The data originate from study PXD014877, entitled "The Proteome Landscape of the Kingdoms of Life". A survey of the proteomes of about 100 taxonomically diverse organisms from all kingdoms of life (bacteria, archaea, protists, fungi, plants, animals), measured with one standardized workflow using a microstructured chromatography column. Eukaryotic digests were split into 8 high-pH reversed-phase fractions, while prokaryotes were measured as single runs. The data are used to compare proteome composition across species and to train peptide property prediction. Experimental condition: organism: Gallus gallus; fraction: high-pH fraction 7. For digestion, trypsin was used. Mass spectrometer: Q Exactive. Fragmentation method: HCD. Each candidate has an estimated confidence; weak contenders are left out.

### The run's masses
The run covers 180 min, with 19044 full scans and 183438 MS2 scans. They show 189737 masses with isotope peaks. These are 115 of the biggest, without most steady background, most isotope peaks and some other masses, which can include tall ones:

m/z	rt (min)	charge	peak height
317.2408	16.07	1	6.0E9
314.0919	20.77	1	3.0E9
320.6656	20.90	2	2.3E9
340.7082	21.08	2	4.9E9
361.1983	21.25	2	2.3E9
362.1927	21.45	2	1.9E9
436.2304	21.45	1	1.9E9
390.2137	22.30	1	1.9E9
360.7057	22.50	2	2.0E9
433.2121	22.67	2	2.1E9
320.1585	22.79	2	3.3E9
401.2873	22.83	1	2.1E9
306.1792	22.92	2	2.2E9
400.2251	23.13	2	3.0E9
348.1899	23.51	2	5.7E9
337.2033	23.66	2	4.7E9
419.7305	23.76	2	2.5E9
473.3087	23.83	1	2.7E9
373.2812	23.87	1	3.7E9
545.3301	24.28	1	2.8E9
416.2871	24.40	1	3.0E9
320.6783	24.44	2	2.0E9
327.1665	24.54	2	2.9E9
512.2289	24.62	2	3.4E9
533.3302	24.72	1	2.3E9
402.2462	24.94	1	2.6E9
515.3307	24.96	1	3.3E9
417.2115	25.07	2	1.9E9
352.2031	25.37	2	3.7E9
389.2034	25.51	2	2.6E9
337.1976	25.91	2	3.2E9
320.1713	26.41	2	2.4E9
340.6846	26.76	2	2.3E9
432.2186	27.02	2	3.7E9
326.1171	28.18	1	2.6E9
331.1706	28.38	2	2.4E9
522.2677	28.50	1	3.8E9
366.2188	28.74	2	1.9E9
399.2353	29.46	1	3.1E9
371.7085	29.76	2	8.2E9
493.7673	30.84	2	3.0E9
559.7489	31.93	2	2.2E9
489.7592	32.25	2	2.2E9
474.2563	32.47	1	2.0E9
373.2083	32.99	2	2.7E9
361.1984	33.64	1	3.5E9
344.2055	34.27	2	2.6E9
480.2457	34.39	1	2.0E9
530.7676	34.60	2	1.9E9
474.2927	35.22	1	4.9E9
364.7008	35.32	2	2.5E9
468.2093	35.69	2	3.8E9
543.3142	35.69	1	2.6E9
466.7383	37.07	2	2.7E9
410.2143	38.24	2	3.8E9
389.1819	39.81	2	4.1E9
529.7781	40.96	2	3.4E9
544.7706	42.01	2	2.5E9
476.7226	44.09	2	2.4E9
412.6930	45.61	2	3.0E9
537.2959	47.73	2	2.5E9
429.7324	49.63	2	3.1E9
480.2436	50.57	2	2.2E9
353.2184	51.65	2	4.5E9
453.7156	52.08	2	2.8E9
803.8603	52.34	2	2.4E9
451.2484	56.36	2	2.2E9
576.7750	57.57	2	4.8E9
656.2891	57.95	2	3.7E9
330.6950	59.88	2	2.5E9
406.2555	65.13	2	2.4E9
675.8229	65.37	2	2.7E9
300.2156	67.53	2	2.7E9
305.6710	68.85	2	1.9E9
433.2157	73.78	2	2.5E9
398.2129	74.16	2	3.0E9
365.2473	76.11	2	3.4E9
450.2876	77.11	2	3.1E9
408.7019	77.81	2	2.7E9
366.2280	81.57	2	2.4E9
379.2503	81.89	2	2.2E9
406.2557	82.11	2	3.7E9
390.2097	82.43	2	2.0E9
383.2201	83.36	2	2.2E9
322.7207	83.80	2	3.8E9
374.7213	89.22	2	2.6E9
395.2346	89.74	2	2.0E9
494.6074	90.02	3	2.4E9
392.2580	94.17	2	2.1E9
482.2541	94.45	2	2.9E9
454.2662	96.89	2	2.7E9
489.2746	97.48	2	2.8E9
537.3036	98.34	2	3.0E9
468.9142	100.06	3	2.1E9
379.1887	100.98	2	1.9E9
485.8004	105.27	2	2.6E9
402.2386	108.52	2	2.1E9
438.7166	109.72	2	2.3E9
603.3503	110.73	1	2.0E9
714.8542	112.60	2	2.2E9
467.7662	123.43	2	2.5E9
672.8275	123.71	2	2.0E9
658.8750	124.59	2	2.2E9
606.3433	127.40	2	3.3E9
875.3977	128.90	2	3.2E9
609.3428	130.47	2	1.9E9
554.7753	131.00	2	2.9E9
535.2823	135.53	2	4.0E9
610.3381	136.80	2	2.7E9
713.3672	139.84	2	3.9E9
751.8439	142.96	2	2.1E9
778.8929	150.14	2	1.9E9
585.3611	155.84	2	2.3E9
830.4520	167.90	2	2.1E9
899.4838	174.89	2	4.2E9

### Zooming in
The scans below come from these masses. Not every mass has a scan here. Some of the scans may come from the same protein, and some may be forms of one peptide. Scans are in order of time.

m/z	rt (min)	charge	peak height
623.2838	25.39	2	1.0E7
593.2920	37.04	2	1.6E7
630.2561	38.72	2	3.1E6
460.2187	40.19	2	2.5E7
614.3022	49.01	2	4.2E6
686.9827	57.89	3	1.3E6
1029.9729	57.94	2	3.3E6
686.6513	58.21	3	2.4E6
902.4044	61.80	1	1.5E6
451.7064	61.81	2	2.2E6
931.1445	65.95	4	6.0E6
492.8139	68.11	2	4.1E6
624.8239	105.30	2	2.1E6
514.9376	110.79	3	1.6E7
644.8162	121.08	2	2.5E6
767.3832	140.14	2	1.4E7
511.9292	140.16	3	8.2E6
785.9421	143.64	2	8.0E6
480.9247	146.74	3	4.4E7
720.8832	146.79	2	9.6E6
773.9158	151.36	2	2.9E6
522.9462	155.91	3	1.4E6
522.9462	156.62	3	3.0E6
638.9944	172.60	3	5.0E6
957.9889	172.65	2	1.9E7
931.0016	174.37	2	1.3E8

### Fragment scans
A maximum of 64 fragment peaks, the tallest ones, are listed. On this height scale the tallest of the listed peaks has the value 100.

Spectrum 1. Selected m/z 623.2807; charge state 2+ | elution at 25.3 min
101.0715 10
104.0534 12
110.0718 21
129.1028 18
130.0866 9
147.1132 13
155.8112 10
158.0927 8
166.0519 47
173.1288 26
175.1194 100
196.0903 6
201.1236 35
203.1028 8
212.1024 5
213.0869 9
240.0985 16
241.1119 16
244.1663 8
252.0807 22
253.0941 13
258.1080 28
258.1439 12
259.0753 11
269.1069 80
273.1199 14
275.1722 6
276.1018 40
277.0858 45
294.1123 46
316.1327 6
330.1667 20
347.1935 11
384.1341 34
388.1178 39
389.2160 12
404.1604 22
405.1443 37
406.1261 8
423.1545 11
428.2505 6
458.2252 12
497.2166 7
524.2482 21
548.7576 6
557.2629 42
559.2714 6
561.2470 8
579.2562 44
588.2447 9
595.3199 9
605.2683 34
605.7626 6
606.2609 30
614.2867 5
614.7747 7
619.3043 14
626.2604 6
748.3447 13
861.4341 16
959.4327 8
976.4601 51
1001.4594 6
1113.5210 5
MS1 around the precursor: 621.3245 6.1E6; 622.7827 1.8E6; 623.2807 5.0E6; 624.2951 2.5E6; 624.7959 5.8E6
Sequence: MHDIETENQK at M+1 0.90
Protein: Homeobox protein cut-like (CUX1, A0A8V1AMZ7)
Annotation: imm. Q at 101.0715, imm. M at 104.0534, imm. H at 110.0718, y1-H2O at 129.1028, y1-NH3 at 130.0866, y1 at 147.1132, a2 at 241.1119, y2-NH3 at 258.1439, b2 at 269.1069, y2 at 275.1722, b3 at 384.1341, y3 at 389.2160, b4 at 497.2166, y9++ at 557.2629, y5 at 619.3043, b5 at 626.2604, y6 at 748.3447, y7 at 861.4341, y8-NH3 at 959.4327, y8 at 976.4601, y9 at 1113.5210

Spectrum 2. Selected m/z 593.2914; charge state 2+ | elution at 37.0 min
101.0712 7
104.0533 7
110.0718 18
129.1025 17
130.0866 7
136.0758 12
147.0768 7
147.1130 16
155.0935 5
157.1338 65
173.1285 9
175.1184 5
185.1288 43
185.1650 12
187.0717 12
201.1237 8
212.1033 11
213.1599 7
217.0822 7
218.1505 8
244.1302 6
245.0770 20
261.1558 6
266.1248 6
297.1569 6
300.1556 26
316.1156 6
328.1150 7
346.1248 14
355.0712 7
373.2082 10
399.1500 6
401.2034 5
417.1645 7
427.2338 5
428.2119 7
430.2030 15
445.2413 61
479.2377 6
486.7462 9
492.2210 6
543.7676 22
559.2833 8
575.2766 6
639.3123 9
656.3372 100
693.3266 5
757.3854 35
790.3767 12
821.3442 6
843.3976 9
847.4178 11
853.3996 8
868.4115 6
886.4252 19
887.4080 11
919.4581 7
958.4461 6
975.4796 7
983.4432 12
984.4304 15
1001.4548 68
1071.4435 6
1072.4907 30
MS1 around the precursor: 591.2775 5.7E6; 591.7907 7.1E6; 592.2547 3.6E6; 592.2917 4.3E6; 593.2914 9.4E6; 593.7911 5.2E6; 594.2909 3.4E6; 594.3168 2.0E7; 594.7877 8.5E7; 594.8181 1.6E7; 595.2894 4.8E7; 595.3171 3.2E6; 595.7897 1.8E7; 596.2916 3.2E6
Sequence: LADETPNPSNK 0.99
Protein: Importin-13 (IPO13, Q5ZIC8)
Annotation: y1-H2O at 129.1025, y1-NH3 at 130.0866, y1 at 147.1130, a2 at 157.1338, b2 at 185.1288, internal AD at 187.0717, internal PN at 212.1033, internal DE-CO at 217.0822, y2-NH3 at 244.1302, internal DE at 245.0770, y2 at 261.1558, b3 at 300.1556, internal ADE at 316.1156, internal DET-H2O at 328.1150, internal DET at 346.1248, internal ADET at 417.1645, y4-H2O at 427.2338, y4-NH3 at 428.2119, y4 at 445.2413, y9-H2O++ at 492.2210, y5 at 559.2833, y6-NH3 at 639.3123, y6 at 656.3372, y7 at 757.3854, y8-H2O at 868.4115, y8 at 886.4252, y9-H2O at 983.4432, y9-NH3 at 984.4304, y9 at 1001.4548, y10 at 1072.4907

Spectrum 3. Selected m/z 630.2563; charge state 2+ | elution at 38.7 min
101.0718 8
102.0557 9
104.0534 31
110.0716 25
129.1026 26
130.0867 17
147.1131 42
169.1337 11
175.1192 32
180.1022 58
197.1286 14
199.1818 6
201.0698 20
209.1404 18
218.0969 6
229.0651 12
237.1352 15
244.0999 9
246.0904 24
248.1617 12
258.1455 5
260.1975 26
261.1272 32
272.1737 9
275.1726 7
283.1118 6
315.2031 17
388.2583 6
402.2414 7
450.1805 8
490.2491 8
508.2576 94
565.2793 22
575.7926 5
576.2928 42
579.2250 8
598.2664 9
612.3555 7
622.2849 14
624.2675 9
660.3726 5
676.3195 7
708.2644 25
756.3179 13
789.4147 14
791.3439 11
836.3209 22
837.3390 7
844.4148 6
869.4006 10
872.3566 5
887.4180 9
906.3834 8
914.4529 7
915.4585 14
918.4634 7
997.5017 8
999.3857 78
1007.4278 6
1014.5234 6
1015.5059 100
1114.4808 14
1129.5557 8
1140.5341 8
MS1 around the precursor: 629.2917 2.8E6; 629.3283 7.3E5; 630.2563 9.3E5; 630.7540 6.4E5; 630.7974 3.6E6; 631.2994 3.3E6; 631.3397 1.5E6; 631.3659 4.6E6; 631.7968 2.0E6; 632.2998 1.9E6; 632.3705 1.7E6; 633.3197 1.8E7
Sequence: LM[Oxidation]YQEEC[Carbamidomethyl]DR 0.99
Protein: RNA helicase (DDX17, A0A1D5PD32)
Annotation: imm. Q at 101.0718, imm. E at 102.0557, imm. M at 104.0534, y1 at 175.1192, b2-CH4SO at 197.1286, b2 at 261.1272, y3 at 450.1805, y4 at 579.2250, y5 at 708.2644, y6 at 836.3209, y7 at 999.3857

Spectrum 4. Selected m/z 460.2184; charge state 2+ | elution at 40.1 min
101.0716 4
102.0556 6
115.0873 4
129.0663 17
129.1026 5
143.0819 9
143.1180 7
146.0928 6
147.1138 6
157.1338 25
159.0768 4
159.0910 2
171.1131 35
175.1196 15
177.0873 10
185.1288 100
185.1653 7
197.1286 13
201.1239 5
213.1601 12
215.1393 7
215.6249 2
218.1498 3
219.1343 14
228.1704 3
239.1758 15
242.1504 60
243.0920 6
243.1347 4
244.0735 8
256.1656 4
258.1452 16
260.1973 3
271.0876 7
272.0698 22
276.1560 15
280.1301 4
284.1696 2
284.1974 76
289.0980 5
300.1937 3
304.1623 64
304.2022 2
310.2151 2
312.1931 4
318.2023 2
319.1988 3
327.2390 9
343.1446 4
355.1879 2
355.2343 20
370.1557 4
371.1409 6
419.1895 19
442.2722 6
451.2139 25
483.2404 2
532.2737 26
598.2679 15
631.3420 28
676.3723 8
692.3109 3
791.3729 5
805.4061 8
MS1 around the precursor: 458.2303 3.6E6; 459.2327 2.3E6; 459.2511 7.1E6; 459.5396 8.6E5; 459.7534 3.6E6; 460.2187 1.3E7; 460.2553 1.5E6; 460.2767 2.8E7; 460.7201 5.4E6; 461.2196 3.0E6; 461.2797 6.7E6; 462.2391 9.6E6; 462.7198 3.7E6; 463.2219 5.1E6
Sequence: QC[Carbamidomethyl]VIDER 0.95
Protein: Related RAS viral (r-ras) oncogene homolog (RRAS, Q5ZIW8)
Annotation: a1 at 101.0716, imm. E at 102.0556, y1 at 175.1196, b2-H2O at 271.0876, b2-NH3 at 272.0698, b2 at 289.0980, y2 at 304.1623, b3-H2O at 370.1557, b3-NH3 at 371.1409, y3 at 419.1895, precursor-H2O++ at 451.2139, b4-H2O at 483.2404, y4 at 532.2737, b5-H2O at 598.2679, y5 at 631.3420, y6 at 791.3729

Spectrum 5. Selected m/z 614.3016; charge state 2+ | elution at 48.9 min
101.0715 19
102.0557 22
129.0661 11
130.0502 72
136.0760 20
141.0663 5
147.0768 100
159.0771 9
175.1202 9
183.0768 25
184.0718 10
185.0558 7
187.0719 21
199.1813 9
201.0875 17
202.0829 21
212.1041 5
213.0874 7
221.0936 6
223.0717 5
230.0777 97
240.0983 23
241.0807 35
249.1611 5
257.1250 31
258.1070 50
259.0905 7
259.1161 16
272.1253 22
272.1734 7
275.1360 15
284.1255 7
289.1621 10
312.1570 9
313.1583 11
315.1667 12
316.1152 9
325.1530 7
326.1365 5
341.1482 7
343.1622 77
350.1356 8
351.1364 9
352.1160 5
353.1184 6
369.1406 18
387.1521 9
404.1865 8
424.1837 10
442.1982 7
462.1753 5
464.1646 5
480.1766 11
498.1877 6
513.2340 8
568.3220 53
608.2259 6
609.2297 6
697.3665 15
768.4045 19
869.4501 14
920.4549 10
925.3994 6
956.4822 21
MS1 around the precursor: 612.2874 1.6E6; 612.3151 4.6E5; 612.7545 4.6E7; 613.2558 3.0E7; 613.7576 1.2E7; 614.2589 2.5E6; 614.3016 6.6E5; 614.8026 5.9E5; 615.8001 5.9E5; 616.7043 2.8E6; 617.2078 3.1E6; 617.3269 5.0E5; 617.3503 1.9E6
Sequence: [Acetyl]-SAASTAEPGAAPR 0.99
Protein: Programmed cell death protein 4 (LOC101749299, A0A8V0XPK1)
Annotation: a1 at 102.0557, b1 at 130.0502, y1 at 175.1202, b2-H2O at 183.0768, b2 at 201.0875, b3 at 272.1253, y2 at 272.1734, internal EPG at 284.1255, b4-H2O at 341.1482, b5-H2O at 442.1982, b6-H2O at 513.2340, y6 at 568.3220, y7 at 697.3665, y8 at 768.4045, y9 at 869.4501, y10 at 956.4822

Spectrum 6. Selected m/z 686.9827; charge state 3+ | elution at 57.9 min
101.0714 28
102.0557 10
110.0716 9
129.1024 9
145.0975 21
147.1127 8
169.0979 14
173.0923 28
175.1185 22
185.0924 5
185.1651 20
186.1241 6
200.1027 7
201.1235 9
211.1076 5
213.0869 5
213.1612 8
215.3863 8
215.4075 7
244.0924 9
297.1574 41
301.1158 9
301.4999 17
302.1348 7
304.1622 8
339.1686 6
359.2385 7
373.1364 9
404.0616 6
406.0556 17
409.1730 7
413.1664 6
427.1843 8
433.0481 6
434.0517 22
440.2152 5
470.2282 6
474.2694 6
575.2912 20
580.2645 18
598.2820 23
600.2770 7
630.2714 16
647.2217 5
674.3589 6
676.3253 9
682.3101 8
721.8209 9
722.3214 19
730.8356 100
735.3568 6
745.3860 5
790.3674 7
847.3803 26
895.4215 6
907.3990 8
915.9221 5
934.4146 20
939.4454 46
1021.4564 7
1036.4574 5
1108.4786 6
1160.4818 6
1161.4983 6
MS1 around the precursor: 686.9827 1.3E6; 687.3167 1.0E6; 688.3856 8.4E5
Sequence: TAEPAQPPSASSSGNSDDAIR at M+1 0.99
Protein: Homeobox protein cut-like (CUX1, A0A8V1AMZ7)
Annotation: imm. Q at 101.0714, imm. E at 102.0557, a2 at 145.0975, internal PA at 169.0979, b2 at 173.0923, y1 at 175.1185, internal PS at 185.0924, internal AQ at 200.1027, internal PAQ at 297.1574, b3 at 302.1348, y3 at 359.2385, internal PPSAS at 440.2152, b5 at 470.2282, y4 at 474.2694, b6-H2O at 580.2645, b6 at 598.2820, y6 at 676.3253, y14++ at 682.3101, y15-H2O++ at 721.8209, y15-NH3++ at 722.3214, y15++ at 730.8356, y7 at 790.3674, y8 at 847.3803, y9 at 934.4146, y10 at 1021.4564, y11 at 1108.4786, y12-H2O at 1161.4983

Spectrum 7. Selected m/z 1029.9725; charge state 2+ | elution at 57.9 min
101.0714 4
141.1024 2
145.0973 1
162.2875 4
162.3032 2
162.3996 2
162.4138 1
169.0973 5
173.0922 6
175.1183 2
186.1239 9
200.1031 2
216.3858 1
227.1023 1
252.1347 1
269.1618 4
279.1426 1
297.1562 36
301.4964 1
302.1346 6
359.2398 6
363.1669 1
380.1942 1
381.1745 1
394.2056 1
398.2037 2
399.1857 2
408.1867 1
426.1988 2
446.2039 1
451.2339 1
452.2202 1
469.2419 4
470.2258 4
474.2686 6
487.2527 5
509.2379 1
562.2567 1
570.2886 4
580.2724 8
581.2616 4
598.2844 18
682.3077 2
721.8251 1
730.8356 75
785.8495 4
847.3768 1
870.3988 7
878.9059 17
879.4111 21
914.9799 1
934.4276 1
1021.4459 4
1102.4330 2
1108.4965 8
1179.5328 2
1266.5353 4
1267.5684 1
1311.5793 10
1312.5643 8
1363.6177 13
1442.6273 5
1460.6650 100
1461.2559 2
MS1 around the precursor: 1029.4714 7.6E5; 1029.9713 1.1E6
Sequence: TAEPAQPPSASSSGNSDDAIR at M+1 0.99
Protein: Homeobox protein cut-like (CUX1, A0A8V1AMZ7)
Annotation: imm. Q at 101.0714, internal PA-CO at 141.1024, a2 at 145.0973, internal PA at 169.0973, b2 at 173.0922, y1 at 175.1183, internal AQ at 200.1031, internal EP at 227.1023, internal PAQ at 297.1562, b3 at 302.1346, y3 at 359.2398, b4-H2O at 381.1745, internal PAQP at 394.2056, b4 at 399.1857, internal EPAQ at 426.1988, b5-H2O at 452.2202, b5 at 470.2258, y4 at 474.2686, a6 at 570.2886, b6-H2O at 580.2724, b6-NH3 at 581.2616, b6 at 598.2844, y14++ at 682.3077, y15-H2O++ at 721.8251, y15++ at 730.8356, y16-H2O++ at 785.8495, y8 at 847.3768, y18-NH3++ at 870.3988, y18++ at 878.9059, b9 at 879.4111, y9 at 934.4276, y10 at 1021.4459, y11 at 1108.4965, y12 at 1179.5328, y13 at 1266.5353, y14 at 1363.6177, y15-H2O at 1442.6273, y15 at 1460.6650

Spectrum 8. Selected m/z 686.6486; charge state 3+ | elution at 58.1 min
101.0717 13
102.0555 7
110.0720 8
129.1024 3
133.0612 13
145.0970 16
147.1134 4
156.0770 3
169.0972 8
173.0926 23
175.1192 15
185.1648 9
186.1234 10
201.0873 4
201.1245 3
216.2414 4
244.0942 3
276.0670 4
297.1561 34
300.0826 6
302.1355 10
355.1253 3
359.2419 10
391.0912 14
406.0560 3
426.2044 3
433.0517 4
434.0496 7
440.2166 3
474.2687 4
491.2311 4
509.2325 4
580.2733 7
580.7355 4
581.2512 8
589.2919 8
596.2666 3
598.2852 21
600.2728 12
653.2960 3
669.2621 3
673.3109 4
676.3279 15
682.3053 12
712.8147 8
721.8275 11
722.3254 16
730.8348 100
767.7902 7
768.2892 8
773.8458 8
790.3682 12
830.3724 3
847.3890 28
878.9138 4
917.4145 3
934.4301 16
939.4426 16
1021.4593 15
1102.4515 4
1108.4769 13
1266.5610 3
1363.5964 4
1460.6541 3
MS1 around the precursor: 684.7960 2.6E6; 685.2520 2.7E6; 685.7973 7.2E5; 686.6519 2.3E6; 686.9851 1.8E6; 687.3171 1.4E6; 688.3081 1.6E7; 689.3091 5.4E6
Sequence: TAEPAQPPSASSSGNSDDAIR 0.99
Protein: Homeobox protein cut-like (CUX1, A0A8V1AMZ7)
Annotation: imm. Q at 101.0717, imm. E at 102.0555, a2 at 145.0970, internal PA at 169.0972, b2 at 173.0926, y1 at 175.1192, internal AE at 201.0873, internal PAQ at 297.1561, b3 at 302.1355, y3 at 359.2419, internal PPSAS at 440.2166, y4 at 474.2687, b6-H2O at 580.2733, b6-NH3 at 581.2512, y5 at 589.2919, b6 at 598.2852, y14-H2O++ at 673.3109, y6 at 676.3279, y14++ at 682.3053, y15-H2O++ at 721.8275, y15-NH3++ at 722.3254, y15++ at 730.8348, y7 at 790.3682, y17++ at 830.3724, y8 at 847.3890, y18++ at 878.9138, y9 at 934.4301, y10 at 1021.4593, y11 at 1108.4769, y13 at 1266.5610, y14 at 1363.5964, y15 at 1460.6541

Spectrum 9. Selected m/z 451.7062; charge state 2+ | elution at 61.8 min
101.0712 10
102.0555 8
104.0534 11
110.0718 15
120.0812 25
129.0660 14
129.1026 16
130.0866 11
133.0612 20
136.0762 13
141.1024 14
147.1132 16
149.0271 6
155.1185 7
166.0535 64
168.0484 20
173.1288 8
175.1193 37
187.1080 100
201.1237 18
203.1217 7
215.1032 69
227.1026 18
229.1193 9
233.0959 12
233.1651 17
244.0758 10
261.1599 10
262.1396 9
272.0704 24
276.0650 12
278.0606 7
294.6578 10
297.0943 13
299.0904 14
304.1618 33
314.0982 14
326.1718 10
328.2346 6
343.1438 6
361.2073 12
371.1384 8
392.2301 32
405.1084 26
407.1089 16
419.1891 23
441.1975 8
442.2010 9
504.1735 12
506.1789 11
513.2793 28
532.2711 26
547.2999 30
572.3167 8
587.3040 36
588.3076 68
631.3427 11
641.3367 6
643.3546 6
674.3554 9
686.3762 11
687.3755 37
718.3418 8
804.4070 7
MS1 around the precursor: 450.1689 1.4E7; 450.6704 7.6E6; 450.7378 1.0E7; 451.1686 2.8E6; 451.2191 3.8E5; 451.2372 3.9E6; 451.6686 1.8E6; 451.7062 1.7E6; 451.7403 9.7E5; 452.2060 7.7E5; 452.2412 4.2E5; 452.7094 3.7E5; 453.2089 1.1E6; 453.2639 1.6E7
Compared with scan 4, this peptide measures about 17.02 Da lighter. Shared peaks include that scan's y1, y2, y3, y4 and y5. Shifted by that mass: scan 4's b2 to 272.0704.
Sequence: [Gln->pyro-Glu]-QC[Carbamidomethyl]VIDER 0.85; else another sequence or form 0.15
Protein: Related RAS viral (r-ras) oncogene homolog (RRAS, Q5ZIW8)
Annotation: imm. Q at 101.0712, imm. E at 102.0555, y1 at 175.1193, a2 at 244.0758, b2 at 272.0704, y2 at 304.1618, a3 at 343.1438, b3 at 371.1384, y3 at 419.1891, y4 at 532.2711, y5 at 631.3427

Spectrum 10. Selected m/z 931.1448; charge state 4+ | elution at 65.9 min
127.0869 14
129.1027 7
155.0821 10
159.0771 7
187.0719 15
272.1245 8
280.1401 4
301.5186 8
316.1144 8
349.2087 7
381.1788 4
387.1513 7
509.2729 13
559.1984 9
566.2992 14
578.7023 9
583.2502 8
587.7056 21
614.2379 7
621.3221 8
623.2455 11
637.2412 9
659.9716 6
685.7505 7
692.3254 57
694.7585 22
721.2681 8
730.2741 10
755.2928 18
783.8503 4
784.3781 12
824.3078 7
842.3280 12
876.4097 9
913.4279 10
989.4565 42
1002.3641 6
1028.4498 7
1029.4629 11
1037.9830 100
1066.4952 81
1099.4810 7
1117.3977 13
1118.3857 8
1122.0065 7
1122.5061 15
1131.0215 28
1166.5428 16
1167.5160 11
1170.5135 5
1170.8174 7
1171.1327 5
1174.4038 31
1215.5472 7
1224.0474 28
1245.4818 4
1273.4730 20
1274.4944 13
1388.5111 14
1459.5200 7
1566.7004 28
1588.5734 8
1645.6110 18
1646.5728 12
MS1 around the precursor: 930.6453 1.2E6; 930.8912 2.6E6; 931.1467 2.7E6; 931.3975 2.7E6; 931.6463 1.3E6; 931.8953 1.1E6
Sequence: AAHSSEGDSC[Carbamidomethyl]DGVDAEGPPEGKPSGPEADEYSNATTK at M+2 0.99
Protein: Homeobox protein cut-like (CUX1, A0A8V1AMZ7)
Annotation: internal GP-CO at 127.0869, y1-H2O at 129.1027, internal GP at 155.0821, internal EG-CO at 159.0771, internal EG at 187.0719, internal DGV at 272.1245, b3 at 280.1401, internal DAE at 316.1144, y3 at 349.2087, internal EGPP at 381.1788, internal DGVD at 387.1513, internal PPEGK at 509.2729, b11++ at 559.1984, b12-H2O++ at 578.7023, b6 at 583.2502, b12++ at 587.7056, y6 at 621.3221, b13++ at 637.2412, y19+++ at 659.9716, b14-H2O++ at 685.7505, y20+++ at 692.3254, b14++ at 694.7585, b15-H2O++ at 721.2681, b15++ at 730.2741, b8 at 755.2928, y15++ at 783.8503, y7 at 784.3781, b9-H2O at 824.3078, b9 at 842.3280, y17++ at 876.4097, y8 at 913.4279, y19++ at 989.4565, b10 at 1002.3641, y9 at 1028.4498, y20-NH3++ at 1029.4629, y20++ at 1037.9830, y21++ at 1066.4952, y10 at 1099.4810, b11 at 1117.3977, y22-H2O++ at 1122.0065, y22-NH3++ at 1122.5061, y22++ at 1131.0215, y23++ at 1166.5428, b12 at 1174.4038, y24-NH3++ at 1215.5472, y24++ at 1224.0474, a13 at 1245.4818, b13 at 1273.4730, b14 at 1388.5111, b15 at 1459.5200, y15 at 1566.7004, b16 at 1588.5734, b17 at 1645.6110

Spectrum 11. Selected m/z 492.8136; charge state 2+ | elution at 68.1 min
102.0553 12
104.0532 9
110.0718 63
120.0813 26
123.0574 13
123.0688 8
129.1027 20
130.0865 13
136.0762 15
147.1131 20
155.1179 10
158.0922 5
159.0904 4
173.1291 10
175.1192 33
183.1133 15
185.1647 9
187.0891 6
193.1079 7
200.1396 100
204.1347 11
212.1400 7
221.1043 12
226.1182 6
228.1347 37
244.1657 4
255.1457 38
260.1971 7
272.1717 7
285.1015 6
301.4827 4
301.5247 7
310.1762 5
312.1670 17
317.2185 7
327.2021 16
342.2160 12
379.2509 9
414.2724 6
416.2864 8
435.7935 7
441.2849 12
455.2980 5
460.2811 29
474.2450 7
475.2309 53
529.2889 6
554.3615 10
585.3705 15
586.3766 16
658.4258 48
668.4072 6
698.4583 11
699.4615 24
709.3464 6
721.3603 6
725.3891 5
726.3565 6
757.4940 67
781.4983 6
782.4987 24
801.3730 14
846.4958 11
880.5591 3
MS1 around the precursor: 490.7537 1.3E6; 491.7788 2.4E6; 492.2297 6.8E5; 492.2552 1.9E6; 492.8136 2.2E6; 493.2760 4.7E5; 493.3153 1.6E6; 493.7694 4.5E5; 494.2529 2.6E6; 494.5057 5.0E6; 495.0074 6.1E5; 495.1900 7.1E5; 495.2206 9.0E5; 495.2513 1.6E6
Sequence: NLVGK[Carbamidomethyl]VIGK 0.75; else another sequence or form 0.25
Protein: RNA-binding protein FXR1 (FXR1, P51114, Homo sapiens) (or a close relative), if the peptide is right
Annotation: y1-H2O at 129.1027, y1-NH3 at 130.0865, y1 at 147.1131, a2 at 200.1396, y2 at 204.1347, b2 at 228.1347, b3-NH3 at 310.1762, y3 at 317.2185, b3 at 327.2021, internal VGK[Carbamidomethyl] at 342.2160, y7++ at 379.2509, y4 at 416.2864, y8++ at 435.7935, internal VGK[Carbamidomethyl]V at 441.2849, internal LVGK[Carbamidomethyl] at 455.2980, y6 at 658.4258, b6 at 668.4072, y7 at 757.4940, b7 at 781.4983

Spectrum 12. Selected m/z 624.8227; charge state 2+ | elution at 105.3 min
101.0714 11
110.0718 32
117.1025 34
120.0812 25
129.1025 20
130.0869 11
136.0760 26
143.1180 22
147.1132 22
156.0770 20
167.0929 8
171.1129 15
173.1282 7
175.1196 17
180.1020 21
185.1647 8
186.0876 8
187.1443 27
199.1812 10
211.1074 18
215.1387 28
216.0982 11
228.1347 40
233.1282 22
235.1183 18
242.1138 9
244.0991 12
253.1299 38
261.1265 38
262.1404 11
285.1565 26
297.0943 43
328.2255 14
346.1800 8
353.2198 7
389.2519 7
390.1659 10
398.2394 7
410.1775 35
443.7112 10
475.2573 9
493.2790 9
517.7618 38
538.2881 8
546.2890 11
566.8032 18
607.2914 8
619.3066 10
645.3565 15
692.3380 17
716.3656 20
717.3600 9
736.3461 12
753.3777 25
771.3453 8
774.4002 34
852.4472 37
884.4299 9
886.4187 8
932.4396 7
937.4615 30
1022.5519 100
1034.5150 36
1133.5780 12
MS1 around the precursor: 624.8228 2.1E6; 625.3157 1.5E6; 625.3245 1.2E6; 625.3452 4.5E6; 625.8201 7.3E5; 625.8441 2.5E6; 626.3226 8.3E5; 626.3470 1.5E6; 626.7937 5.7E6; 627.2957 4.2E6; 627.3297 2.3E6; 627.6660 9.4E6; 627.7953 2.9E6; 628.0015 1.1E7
Sequence: LTPYEVEELR 0.90
Protein: RNA helicase (DDX17, A0A1D5PD32)
Annotation: imm. Y at 136.0760, y1 at 175.1196, a2 at 187.1443, b2 at 215.1387, internal PYE at 390.1659, b4 at 475.2573, y8++ at 517.7618, y4 at 546.2890, y5 at 645.3565, y6 at 774.4002, y7 at 937.4615, y8 at 1034.5150

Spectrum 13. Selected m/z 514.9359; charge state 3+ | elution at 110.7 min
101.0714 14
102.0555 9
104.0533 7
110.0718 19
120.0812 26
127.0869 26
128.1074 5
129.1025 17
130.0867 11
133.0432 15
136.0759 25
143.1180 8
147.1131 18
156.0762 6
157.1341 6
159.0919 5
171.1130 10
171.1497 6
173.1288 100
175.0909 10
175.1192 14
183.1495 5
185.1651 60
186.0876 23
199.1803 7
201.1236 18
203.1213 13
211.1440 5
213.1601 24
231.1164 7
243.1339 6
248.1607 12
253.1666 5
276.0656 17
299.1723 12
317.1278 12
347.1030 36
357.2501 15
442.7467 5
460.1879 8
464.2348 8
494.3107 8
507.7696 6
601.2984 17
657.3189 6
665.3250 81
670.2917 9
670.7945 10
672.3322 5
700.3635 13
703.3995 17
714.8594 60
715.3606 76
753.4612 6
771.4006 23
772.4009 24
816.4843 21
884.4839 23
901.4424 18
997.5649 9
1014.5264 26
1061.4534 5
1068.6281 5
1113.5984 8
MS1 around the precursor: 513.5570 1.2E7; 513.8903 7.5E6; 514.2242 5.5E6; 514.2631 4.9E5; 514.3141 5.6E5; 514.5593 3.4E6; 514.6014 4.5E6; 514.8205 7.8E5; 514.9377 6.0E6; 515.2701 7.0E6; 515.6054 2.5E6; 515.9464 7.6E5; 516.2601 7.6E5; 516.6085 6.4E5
Sequence: LGQMVLEYDHPLK 0.99
Protein: Nck-associated protein 1-like (NCKAP1L, P55160, Homo sapiens)
Annotation: imm. Q at 101.0714, imm. E at 102.0555, imm. M at 104.0533, imm. H at 110.0718, y1-H2O at 129.1025, y1-NH3 at 130.0867, imm. Y at 136.0759, a2 at 143.1180, y1 at 147.1131, b2 at 171.1130, b3 at 299.1723, internal GQM at 317.1278, y3 at 357.2501, y4 at 494.3107, y8++ at 507.7696, y12++ at 715.3606, b7 at 771.4006, y6 at 772.4009, y7 at 901.4424, y8 at 1014.5264, y9 at 1113.5984

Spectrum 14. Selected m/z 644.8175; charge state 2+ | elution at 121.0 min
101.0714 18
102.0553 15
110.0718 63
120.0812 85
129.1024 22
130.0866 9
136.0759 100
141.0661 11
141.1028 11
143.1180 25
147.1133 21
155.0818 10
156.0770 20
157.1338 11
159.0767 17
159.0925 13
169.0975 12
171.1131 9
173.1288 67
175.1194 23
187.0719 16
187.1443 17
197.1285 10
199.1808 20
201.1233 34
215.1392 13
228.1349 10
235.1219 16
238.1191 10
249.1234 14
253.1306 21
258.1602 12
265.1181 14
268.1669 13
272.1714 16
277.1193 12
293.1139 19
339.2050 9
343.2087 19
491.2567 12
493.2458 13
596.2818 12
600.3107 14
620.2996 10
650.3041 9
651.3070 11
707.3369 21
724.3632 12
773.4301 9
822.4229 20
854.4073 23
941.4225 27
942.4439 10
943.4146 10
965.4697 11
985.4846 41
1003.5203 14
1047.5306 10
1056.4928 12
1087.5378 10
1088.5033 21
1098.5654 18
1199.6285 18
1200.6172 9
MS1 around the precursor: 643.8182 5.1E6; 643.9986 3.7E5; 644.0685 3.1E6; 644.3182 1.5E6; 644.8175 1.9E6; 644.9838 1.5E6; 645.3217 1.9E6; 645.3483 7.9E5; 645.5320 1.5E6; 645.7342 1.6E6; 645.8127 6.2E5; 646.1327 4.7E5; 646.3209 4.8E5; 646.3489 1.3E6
Sequence: SLFSFSEAASSR 0.90
Protein: Homeobox protein cut-like (CUX1, A0A8V1AMZ7)
Annotation: imm. E at 102.0553, imm. F at 120.0812, a2 at 173.1288, y1 at 175.1194, b2 at 201.1233, y5 at 491.2567, y6 at 620.2996, b6-H2O at 651.3070, y7 at 707.3369, y8 at 854.4073, y9 at 941.4225, y10 at 1088.5033

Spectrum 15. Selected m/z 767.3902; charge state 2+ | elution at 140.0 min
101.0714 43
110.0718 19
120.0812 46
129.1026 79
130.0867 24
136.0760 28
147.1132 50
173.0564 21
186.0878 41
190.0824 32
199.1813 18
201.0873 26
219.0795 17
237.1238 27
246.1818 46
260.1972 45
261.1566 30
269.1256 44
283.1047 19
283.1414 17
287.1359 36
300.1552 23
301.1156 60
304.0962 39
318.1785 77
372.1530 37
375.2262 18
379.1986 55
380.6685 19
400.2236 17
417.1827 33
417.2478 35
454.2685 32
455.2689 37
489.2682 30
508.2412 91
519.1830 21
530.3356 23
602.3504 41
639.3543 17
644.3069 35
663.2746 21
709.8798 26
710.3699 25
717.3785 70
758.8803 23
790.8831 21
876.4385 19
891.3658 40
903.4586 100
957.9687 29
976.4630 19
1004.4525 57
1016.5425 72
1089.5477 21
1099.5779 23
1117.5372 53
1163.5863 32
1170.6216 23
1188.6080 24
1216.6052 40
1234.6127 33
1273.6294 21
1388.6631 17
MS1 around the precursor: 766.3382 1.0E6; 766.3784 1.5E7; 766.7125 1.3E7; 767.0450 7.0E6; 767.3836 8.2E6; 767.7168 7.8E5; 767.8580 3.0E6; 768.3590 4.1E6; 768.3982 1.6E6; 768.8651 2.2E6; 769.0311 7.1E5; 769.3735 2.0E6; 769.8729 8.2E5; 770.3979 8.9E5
Sequence: DRDEFPMILVGNK 0.99
Protein: Related RAS viral (r-ras) oncogene homolog (RRAS, Q5ZIW8)
Annotation: imm. F at 120.0812, y1-H2O at 129.1026, y1-NH3 at 130.0867, y1 at 147.1132, y2 at 261.1566, y3 at 318.1785, b6-NH3++ at 372.1530, b6++ at 380.6685, y4-NH3 at 400.2236, y4 at 417.2478, internal PMIL at 455.2689, y5 at 530.3356, b5 at 663.2746, y12++ at 709.8798, precursor-NH3++ at 758.8803, b7 at 891.3658, a8 at 976.4630, b8 at 1004.4525, a9 at 1089.5477, b9 at 1117.5372, a10 at 1188.6080, b10 at 1216.6052, b11 at 1273.6294

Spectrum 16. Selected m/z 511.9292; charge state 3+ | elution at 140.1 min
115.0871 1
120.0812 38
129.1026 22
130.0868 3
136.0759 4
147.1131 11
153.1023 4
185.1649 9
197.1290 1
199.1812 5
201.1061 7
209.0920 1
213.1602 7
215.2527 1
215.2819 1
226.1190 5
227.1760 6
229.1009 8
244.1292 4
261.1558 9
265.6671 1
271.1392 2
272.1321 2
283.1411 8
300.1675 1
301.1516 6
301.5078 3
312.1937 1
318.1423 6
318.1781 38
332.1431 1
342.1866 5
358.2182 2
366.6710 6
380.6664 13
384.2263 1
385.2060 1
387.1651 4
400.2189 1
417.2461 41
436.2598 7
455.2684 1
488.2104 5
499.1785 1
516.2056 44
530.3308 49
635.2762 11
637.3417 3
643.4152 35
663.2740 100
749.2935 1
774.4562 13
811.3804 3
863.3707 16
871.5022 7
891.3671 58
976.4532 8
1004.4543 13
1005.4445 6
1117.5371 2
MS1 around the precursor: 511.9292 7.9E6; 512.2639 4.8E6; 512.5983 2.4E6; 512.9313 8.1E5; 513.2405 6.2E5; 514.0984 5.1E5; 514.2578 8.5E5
Same neutral mass as scan 15, at another charge and at about the same time. Shared peaks include scan 15's b7, b8, b9, y1, y2, y3, y4 and y5.
Sequence: DRDEFPMILVGNK 0.99
Protein: Related RAS viral (r-ras) oncogene homolog (RRAS, Q5ZIW8)
Annotation: imm. F at 120.0812, y1-H2O at 129.1026, y1-NH3 at 130.0868, y1 at 147.1131, internal LV-CO at 185.1649, internal IL-CO at 199.1812, internal PM-CO at 201.1061, internal LV at 213.1602, internal IL at 227.1760, internal PM at 229.1009, y2-NH3 at 244.1292, y2 at 261.1558, y5++ at 265.6671, internal VGN at 271.1392, b2 at 272.1321, y3-H2O at 300.1675, y3-NH3 at 301.1516, y3 at 318.1781, b5++ at 332.1431, internal PMI at 342.1866, internal MIL at 358.2182, b6++ at 380.6664, internal LVGN at 384.2263, b3 at 387.1651, y4-NH3 at 400.2189, y4 at 417.2461, y8++ at 436.2598, internal PMIL at 455.2684, a4 at 488.2104, b4-NH3 at 499.1785, b4 at 516.2056, y5 at 530.3308, a5 at 635.2762, y6 at 643.4152, b5 at 663.2740, y7 at 774.4562, a7 at 863.3707, y8 at 871.5022, b7 at 891.3671, a8 at 976.4532, b8 at 1004.4543, b9 at 1117.5371

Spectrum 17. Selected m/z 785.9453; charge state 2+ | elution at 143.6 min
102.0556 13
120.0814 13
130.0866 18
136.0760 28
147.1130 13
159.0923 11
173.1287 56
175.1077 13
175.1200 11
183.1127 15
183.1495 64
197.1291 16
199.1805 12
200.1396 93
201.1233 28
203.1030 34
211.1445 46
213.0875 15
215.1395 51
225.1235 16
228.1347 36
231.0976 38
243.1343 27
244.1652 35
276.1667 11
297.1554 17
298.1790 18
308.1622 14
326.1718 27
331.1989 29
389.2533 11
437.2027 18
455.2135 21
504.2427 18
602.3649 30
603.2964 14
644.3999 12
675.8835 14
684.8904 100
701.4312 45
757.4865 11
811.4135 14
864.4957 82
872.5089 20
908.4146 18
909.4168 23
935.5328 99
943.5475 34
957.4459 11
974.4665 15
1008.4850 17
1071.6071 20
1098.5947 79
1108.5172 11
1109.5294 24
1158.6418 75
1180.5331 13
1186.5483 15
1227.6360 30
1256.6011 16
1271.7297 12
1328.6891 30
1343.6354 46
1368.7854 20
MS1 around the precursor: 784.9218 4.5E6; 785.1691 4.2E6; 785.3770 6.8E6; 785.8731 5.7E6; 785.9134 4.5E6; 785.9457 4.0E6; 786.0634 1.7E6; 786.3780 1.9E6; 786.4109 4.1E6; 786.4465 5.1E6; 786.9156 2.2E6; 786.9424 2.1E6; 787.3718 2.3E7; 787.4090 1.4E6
Sequence: TTPLSQADISILSPK 0.90
Protein: Homeobox protein cut-like (CUX1, A0A8V1AMZ7)
Annotation: y1-NH3 at 130.0866, y1 at 147.1130, a2 at 175.1077, b2 at 203.1030, y2 at 244.1652, internal PLS at 298.1790, y3 at 331.1989, y6 at 644.3999, y13-H2O++ at 675.8835, y13++ at 684.8904, y7 at 757.4865, y8 at 872.5089, y9 at 943.5475, y10 at 1071.6071, y11 at 1158.6418, y12 at 1271.7297, y13 at 1368.7854

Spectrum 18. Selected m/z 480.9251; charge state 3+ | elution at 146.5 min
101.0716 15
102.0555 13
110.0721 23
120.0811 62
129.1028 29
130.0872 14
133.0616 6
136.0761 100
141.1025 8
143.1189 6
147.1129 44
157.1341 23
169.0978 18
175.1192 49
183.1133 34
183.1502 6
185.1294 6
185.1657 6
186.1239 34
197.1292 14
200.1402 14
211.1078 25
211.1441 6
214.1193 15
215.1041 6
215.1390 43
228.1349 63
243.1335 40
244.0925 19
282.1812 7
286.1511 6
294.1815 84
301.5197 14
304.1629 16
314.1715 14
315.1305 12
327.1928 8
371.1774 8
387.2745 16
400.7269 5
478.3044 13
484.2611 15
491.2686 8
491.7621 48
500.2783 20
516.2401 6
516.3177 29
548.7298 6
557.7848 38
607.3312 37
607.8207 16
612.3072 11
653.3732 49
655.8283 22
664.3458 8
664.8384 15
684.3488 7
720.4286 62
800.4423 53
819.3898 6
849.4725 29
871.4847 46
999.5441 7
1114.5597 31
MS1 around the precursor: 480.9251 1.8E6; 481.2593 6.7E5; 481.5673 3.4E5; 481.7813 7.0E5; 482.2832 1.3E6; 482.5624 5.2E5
Sequence: LNVDQAFHELVR 0.99
Protein: Related RAS viral (r-ras) oncogene homolog (RRAS, Q5ZIW8)
Annotation: imm. Q at 101.0716, imm. E at 102.0555, imm. H at 110.0721, imm. F at 120.0811, y1 at 175.1192, internal NV-CO at 186.1239, a2 at 200.1402, b2-NH3 at 211.1078, internal NV at 214.1193, internal VD at 215.1041, internal EL-CO at 215.1390, b2 at 228.1349, internal EL at 243.1335, internal DQ at 244.0925, internal DQA at 315.1305, y5++ at 327.1928, y3 at 387.2745, y6++ at 400.7269, y8-H2O++ at 491.2686, y8-NH3++ at 491.7621, y8++ at 500.2783, y4 at 516.3177, y9++ at 557.7848, y10++ at 607.3312, y5 at 653.3732, y11-NH3++ at 655.8283, y11++ at 664.3458, y6 at 800.4423, y7 at 871.4847, y8 at 999.5441, y9 at 1114.5597

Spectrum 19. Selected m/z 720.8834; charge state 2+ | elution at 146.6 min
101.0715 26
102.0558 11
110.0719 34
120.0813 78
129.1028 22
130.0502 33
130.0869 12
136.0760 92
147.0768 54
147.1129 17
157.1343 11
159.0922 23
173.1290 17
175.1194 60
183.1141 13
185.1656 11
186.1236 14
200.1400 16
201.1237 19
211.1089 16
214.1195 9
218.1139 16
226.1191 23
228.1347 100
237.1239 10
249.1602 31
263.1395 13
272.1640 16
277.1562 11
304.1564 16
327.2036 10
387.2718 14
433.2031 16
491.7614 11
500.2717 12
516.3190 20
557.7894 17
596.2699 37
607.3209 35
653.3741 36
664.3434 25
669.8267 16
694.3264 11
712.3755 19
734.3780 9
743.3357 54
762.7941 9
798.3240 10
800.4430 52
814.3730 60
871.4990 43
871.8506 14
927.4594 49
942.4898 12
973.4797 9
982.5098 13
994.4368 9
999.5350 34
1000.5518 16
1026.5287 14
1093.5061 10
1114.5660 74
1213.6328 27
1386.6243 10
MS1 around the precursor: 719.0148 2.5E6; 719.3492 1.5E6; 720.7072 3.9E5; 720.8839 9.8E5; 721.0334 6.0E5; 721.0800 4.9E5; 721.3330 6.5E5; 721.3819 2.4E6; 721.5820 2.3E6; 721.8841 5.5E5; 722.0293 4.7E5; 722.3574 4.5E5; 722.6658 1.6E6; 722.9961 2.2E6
The same neutral mass as scan 18, at another charge and at about the same time. The peaks in common include that scan's y5, y6, y8, y8++, y9, y9++, y10++ and y11++.
Sequence: LNVDQAFHELVR 0.99
Protein: Related RAS viral (r-ras) oncogene homolog (RRAS, Q5ZIW8)
Annotation: imm. Q at 101.0715, imm. E at 102.0558, imm. H at 110.0719, imm. F at 120.0813, y1 at 175.1194, internal NV-CO at 186.1236, a2 at 200.1400, b2-NH3 at 211.1089, internal NV at 214.1195, b2 at 228.1347, b3 at 327.2036, y3 at 387.2718, y8-NH3++ at 491.7614, y8++ at 500.2717, y4 at 516.3190, y9++ at 557.7894, y10++ at 607.3209, y5 at 653.3741, y11++ at 664.3434, precursor-NH3++ at 712.3755, y6 at 800.4430, y8-NH3 at 982.5098, y8 at 999.5350, y9 at 1114.5660, y10 at 1213.6328

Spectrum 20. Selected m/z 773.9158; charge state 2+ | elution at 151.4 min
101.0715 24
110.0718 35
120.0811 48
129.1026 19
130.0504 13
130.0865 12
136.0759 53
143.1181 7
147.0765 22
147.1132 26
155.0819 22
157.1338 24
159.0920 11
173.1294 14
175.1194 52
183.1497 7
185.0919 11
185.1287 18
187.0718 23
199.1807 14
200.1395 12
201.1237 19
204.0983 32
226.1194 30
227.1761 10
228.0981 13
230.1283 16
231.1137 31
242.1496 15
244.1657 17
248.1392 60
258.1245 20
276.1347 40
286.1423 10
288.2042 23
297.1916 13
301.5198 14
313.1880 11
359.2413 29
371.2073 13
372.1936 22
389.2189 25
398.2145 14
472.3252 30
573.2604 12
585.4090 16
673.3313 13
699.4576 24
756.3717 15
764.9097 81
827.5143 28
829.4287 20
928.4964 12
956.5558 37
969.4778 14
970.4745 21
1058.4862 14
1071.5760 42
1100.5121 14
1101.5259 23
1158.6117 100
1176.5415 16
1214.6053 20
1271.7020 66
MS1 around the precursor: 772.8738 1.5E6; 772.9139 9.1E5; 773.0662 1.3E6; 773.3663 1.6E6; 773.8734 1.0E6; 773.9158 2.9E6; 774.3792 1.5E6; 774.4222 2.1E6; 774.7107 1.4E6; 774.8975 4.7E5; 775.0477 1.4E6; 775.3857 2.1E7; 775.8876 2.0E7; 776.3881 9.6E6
Sequence: QFLSDEQNILALR 0.99
Protein: Homeobox protein cut-like (CUX1, A0A8V1AMZ7)
Annotation: a1 at 101.0715, imm. F at 120.0811, internal LA-CO at 157.1338, internal LS-CO at 173.1294, y1 at 175.1194, internal LA at 185.1287, internal IL-CO at 199.1807, internal LS at 201.1237, internal IL at 227.1761, a2 at 248.1392, b2-H2O at 258.1245, b2 at 276.1347, y2 at 288.2042, y3 at 359.2413, b3-H2O at 371.2073, b3-NH3 at 372.1936, b3 at 389.2189, y4 at 472.3252, y5 at 585.4090, y6 at 699.4576, precursor-H2O++ at 764.9097, y7 at 827.5143, y8 at 956.5558, b9-NH3 at 1058.4862, y9 at 1071.5760, y10 at 1158.6117, y11 at 1271.7020

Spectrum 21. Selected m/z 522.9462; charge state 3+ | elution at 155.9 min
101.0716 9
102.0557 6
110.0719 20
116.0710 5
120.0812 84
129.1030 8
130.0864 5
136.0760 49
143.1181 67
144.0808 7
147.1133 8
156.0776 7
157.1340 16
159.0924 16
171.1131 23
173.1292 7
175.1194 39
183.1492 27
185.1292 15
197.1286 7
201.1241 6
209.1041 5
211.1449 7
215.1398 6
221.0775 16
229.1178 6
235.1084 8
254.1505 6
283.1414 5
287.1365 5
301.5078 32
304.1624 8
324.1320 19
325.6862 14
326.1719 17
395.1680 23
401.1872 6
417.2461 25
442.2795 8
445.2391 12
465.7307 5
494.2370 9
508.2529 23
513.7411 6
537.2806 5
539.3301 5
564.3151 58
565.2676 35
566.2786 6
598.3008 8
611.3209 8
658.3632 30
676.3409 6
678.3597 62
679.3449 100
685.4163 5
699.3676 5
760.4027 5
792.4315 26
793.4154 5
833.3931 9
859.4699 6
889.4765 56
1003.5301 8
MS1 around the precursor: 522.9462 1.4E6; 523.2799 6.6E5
Sequence: AVADHALPLDFLER 0.99
Protein: Programmed cell death protein 4 (LOC101749299, A0A8V0XPK1)
Annotation: imm. E at 102.0557, imm. H at 110.0719, imm. F at 120.0812, a2 at 143.1181, internal AL-CO at 157.1340, b2 at 171.1131, y1 at 175.1194, internal LP-CO at 183.1492, internal AL at 185.1292, internal LD-CO at 201.1241, internal HA at 209.1041, internal LP at 211.1449, internal LD at 229.1178, b6++ at 283.1414, y2-NH3 at 287.1365, y2 at 304.1624, internal ADH at 324.1320, internal PLD at 326.1719, internal ADHA at 395.1680, y3 at 417.2461, y7++ at 445.2391, b5 at 494.2370, a6 at 537.2806, y4 at 564.3151, b6 at 565.2676, b7 at 678.3597, y5 at 679.3449, y6 at 792.4315, y7 at 889.4765, b10 at 1003.5301

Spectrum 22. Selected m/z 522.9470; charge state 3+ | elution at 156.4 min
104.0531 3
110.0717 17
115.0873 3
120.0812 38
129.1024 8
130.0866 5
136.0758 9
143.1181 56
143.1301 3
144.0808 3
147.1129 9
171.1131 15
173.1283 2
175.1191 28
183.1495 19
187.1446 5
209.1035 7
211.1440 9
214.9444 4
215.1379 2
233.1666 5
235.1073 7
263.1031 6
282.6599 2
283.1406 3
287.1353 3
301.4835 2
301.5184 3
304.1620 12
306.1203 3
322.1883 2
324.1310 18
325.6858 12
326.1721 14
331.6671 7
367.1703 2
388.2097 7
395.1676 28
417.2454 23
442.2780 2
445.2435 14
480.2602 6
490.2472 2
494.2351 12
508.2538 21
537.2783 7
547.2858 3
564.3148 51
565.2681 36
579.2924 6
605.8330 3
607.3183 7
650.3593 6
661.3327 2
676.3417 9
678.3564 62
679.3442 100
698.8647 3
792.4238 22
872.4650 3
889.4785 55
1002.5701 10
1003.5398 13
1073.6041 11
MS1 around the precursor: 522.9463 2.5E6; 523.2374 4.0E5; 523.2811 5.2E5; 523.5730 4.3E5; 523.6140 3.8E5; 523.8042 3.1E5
Same precursor as scan 21. Recurring here: scan 21's y1, y2, y3, y4, y5, y6, y7 and y7++.
Sequence: AVADHALPLDFLER 0.99
Protein: Programmed cell death protein 4 (LOC101749299, A0A8V0XPK1)
Annotation: imm. H at 110.0717, imm. F at 120.0812, a2 at 143.1181, b2 at 171.1131, y1 at 175.1191, internal LP-CO at 183.1495, internal HA at 209.1035, internal LP at 211.1440, internal DF-CO at 235.1073, internal DF at 263.1031, y4++ at 282.6599, b6++ at 283.1406, y2-NH3 at 287.1353, y2 at 304.1620, internal HAL at 322.1883, internal ADH at 324.1310, internal PLD at 326.1721, b8++ at 388.2097, internal ADHA at 395.1676, y3 at 417.2454, y7++ at 445.2435, b5 at 494.2351, a6 at 537.2783, y4-NH3 at 547.2858, y4 at 564.3148, b6 at 565.2681, y10++ at 605.8330, a7 at 650.3593, y5-H2O at 661.3327, b7 at 678.3564, y5 at 679.3442, y12++ at 698.8647, y6 at 792.4238, y7 at 889.4785, y8 at 1002.5701, y9 at 1073.6041

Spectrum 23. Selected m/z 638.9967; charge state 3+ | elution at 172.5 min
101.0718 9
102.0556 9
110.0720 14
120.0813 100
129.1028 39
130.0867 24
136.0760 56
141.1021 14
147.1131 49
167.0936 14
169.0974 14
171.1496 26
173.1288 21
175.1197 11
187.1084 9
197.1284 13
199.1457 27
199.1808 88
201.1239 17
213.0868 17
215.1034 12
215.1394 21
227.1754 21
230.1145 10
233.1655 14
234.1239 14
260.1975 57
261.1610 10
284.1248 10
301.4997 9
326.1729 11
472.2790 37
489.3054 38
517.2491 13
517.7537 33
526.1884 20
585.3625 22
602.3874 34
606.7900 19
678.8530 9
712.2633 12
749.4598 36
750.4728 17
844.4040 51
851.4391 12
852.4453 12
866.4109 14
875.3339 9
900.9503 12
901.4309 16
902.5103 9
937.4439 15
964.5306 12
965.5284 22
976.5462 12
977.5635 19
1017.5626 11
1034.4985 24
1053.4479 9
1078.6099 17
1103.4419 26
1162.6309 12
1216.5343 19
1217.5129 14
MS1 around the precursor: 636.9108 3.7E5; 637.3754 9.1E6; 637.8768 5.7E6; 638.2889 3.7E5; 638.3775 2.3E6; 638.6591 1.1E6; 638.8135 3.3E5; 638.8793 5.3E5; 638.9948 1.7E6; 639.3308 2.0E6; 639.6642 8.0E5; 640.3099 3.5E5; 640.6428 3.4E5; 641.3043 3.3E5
Sequence: VDVSSTEGYDLFITQLK 0.99
Protein: Dual E2 ubiquitin-conjugating enzyme/E3 ubiquitin-protein ligase BIRC6 (BIRC6, E1BE13, Bos taurus)
Annotation: imm. Q at 101.0718, imm. E at 102.0556, imm. F at 120.0813, y1-H2O at 129.1028, y1-NH3 at 130.0867, imm. Y at 136.0760, y1 at 147.1131, a2 at 187.1084, b2 at 215.1034, y2 at 260.1975, y4-NH3 at 472.2790, y4 at 489.3054, y5-NH3 at 585.3625, y5 at 602.3874, y6 at 749.4598, y8 at 977.5635, b10 at 1053.4479

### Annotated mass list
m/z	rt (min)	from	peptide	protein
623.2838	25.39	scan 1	MHDIETENQK at M+1	CUX1
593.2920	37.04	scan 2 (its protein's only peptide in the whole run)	LADETPNPSNK	IPO13 (rests on one peptide)
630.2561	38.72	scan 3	LM[Oxidation]YQEEC[Carbamidomethyl]DR	DDX17
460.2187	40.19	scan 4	QC[Carbamidomethyl]VIDER	RRAS
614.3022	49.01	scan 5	[Acetyl]-SAASTAEPGAAPR	Programmed cell death protein 4 (A0A8V0XPK1)
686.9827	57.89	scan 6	TAEPAQPPSASSSGNSDDAIR at M+1	CUX1
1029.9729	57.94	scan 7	TAEPAQPPSASSSGNSDDAIR at M+1	CUX1
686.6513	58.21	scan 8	TAEPAQPPSASSSGNSDDAIR	CUX1
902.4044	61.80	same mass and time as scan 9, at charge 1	[Gln->pyro-Glu]-QC[Carbamidomethyl]VIDER	RRAS
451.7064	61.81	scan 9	[Gln->pyro-Glu]-QC[Carbamidomethyl]VIDER	RRAS
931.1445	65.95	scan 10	AAHSSEGDSC[Carbamidomethyl]DGVDAEGPPEGKPSGPEADEYSNATTK at M+2	CUX1
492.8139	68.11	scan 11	NLVGK[Carbamidomethyl]VIGK (uncertain)	FXR1 (or a close relative), if the peptide is right
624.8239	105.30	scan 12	LTPYEVEELR	DDX17
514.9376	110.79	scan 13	LGQMVLEYDHPLK	NCKAP1L
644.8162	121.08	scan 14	SLFSFSEAASSR	CUX1
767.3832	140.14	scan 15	DRDEFPMILVGNK	RRAS
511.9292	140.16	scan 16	DRDEFPMILVGNK	RRAS
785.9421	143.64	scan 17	TTPLSQADISILSPK	CUX1
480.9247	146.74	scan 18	LNVDQAFHELVR	RRAS
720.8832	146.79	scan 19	LNVDQAFHELVR	RRAS
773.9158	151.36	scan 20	QFLSDEQNILALR	CUX1
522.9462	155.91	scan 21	AVADHALPLDFLER	Programmed cell death protein 4 (A0A8V0XPK1)
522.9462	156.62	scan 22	AVADHALPLDFLER	Programmed cell death protein 4 (A0A8V0XPK1)
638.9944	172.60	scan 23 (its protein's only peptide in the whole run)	VDVSSTEGYDLFITQLK	BIRC6 (rests on one peptide)
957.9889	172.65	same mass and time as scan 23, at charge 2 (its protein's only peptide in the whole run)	VDVSSTEGYDLFITQLK	BIRC6 (rests on one peptide)
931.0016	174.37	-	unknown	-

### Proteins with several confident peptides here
- Scans 1, 6, 7, 8, 10, 14, 17 and 20: 6 peptides of Homeobox protein cut-like (CUX1, A0A8V1AMZ7). These scans cover residues 119-128, 623-635, 698-718, 741-755, 1355-1391 and 1513-1524 of its 1560 residues.
- Scans 3 and 12: 2 peptides of RNA helicase (DDX17, A0A1D5PD32). These scans cover residues 63-72 and 498-506 of its 655 residues.
- Scans 4, 9, 15, 16, 18 and 19: 3 peptides of Related RAS viral (r-ras) oncogene homolog (RRAS, Q5ZIW8). These scans cover residues 53-59, 115-127 and 161-172 of its 203 residues.
- Scans 5, 21 and 22: 2 peptides of Programmed cell death protein 4 (LOC101749299, A0A8V0XPK1). These scans cover residues 2-14 and 267-280 of its 465 residues.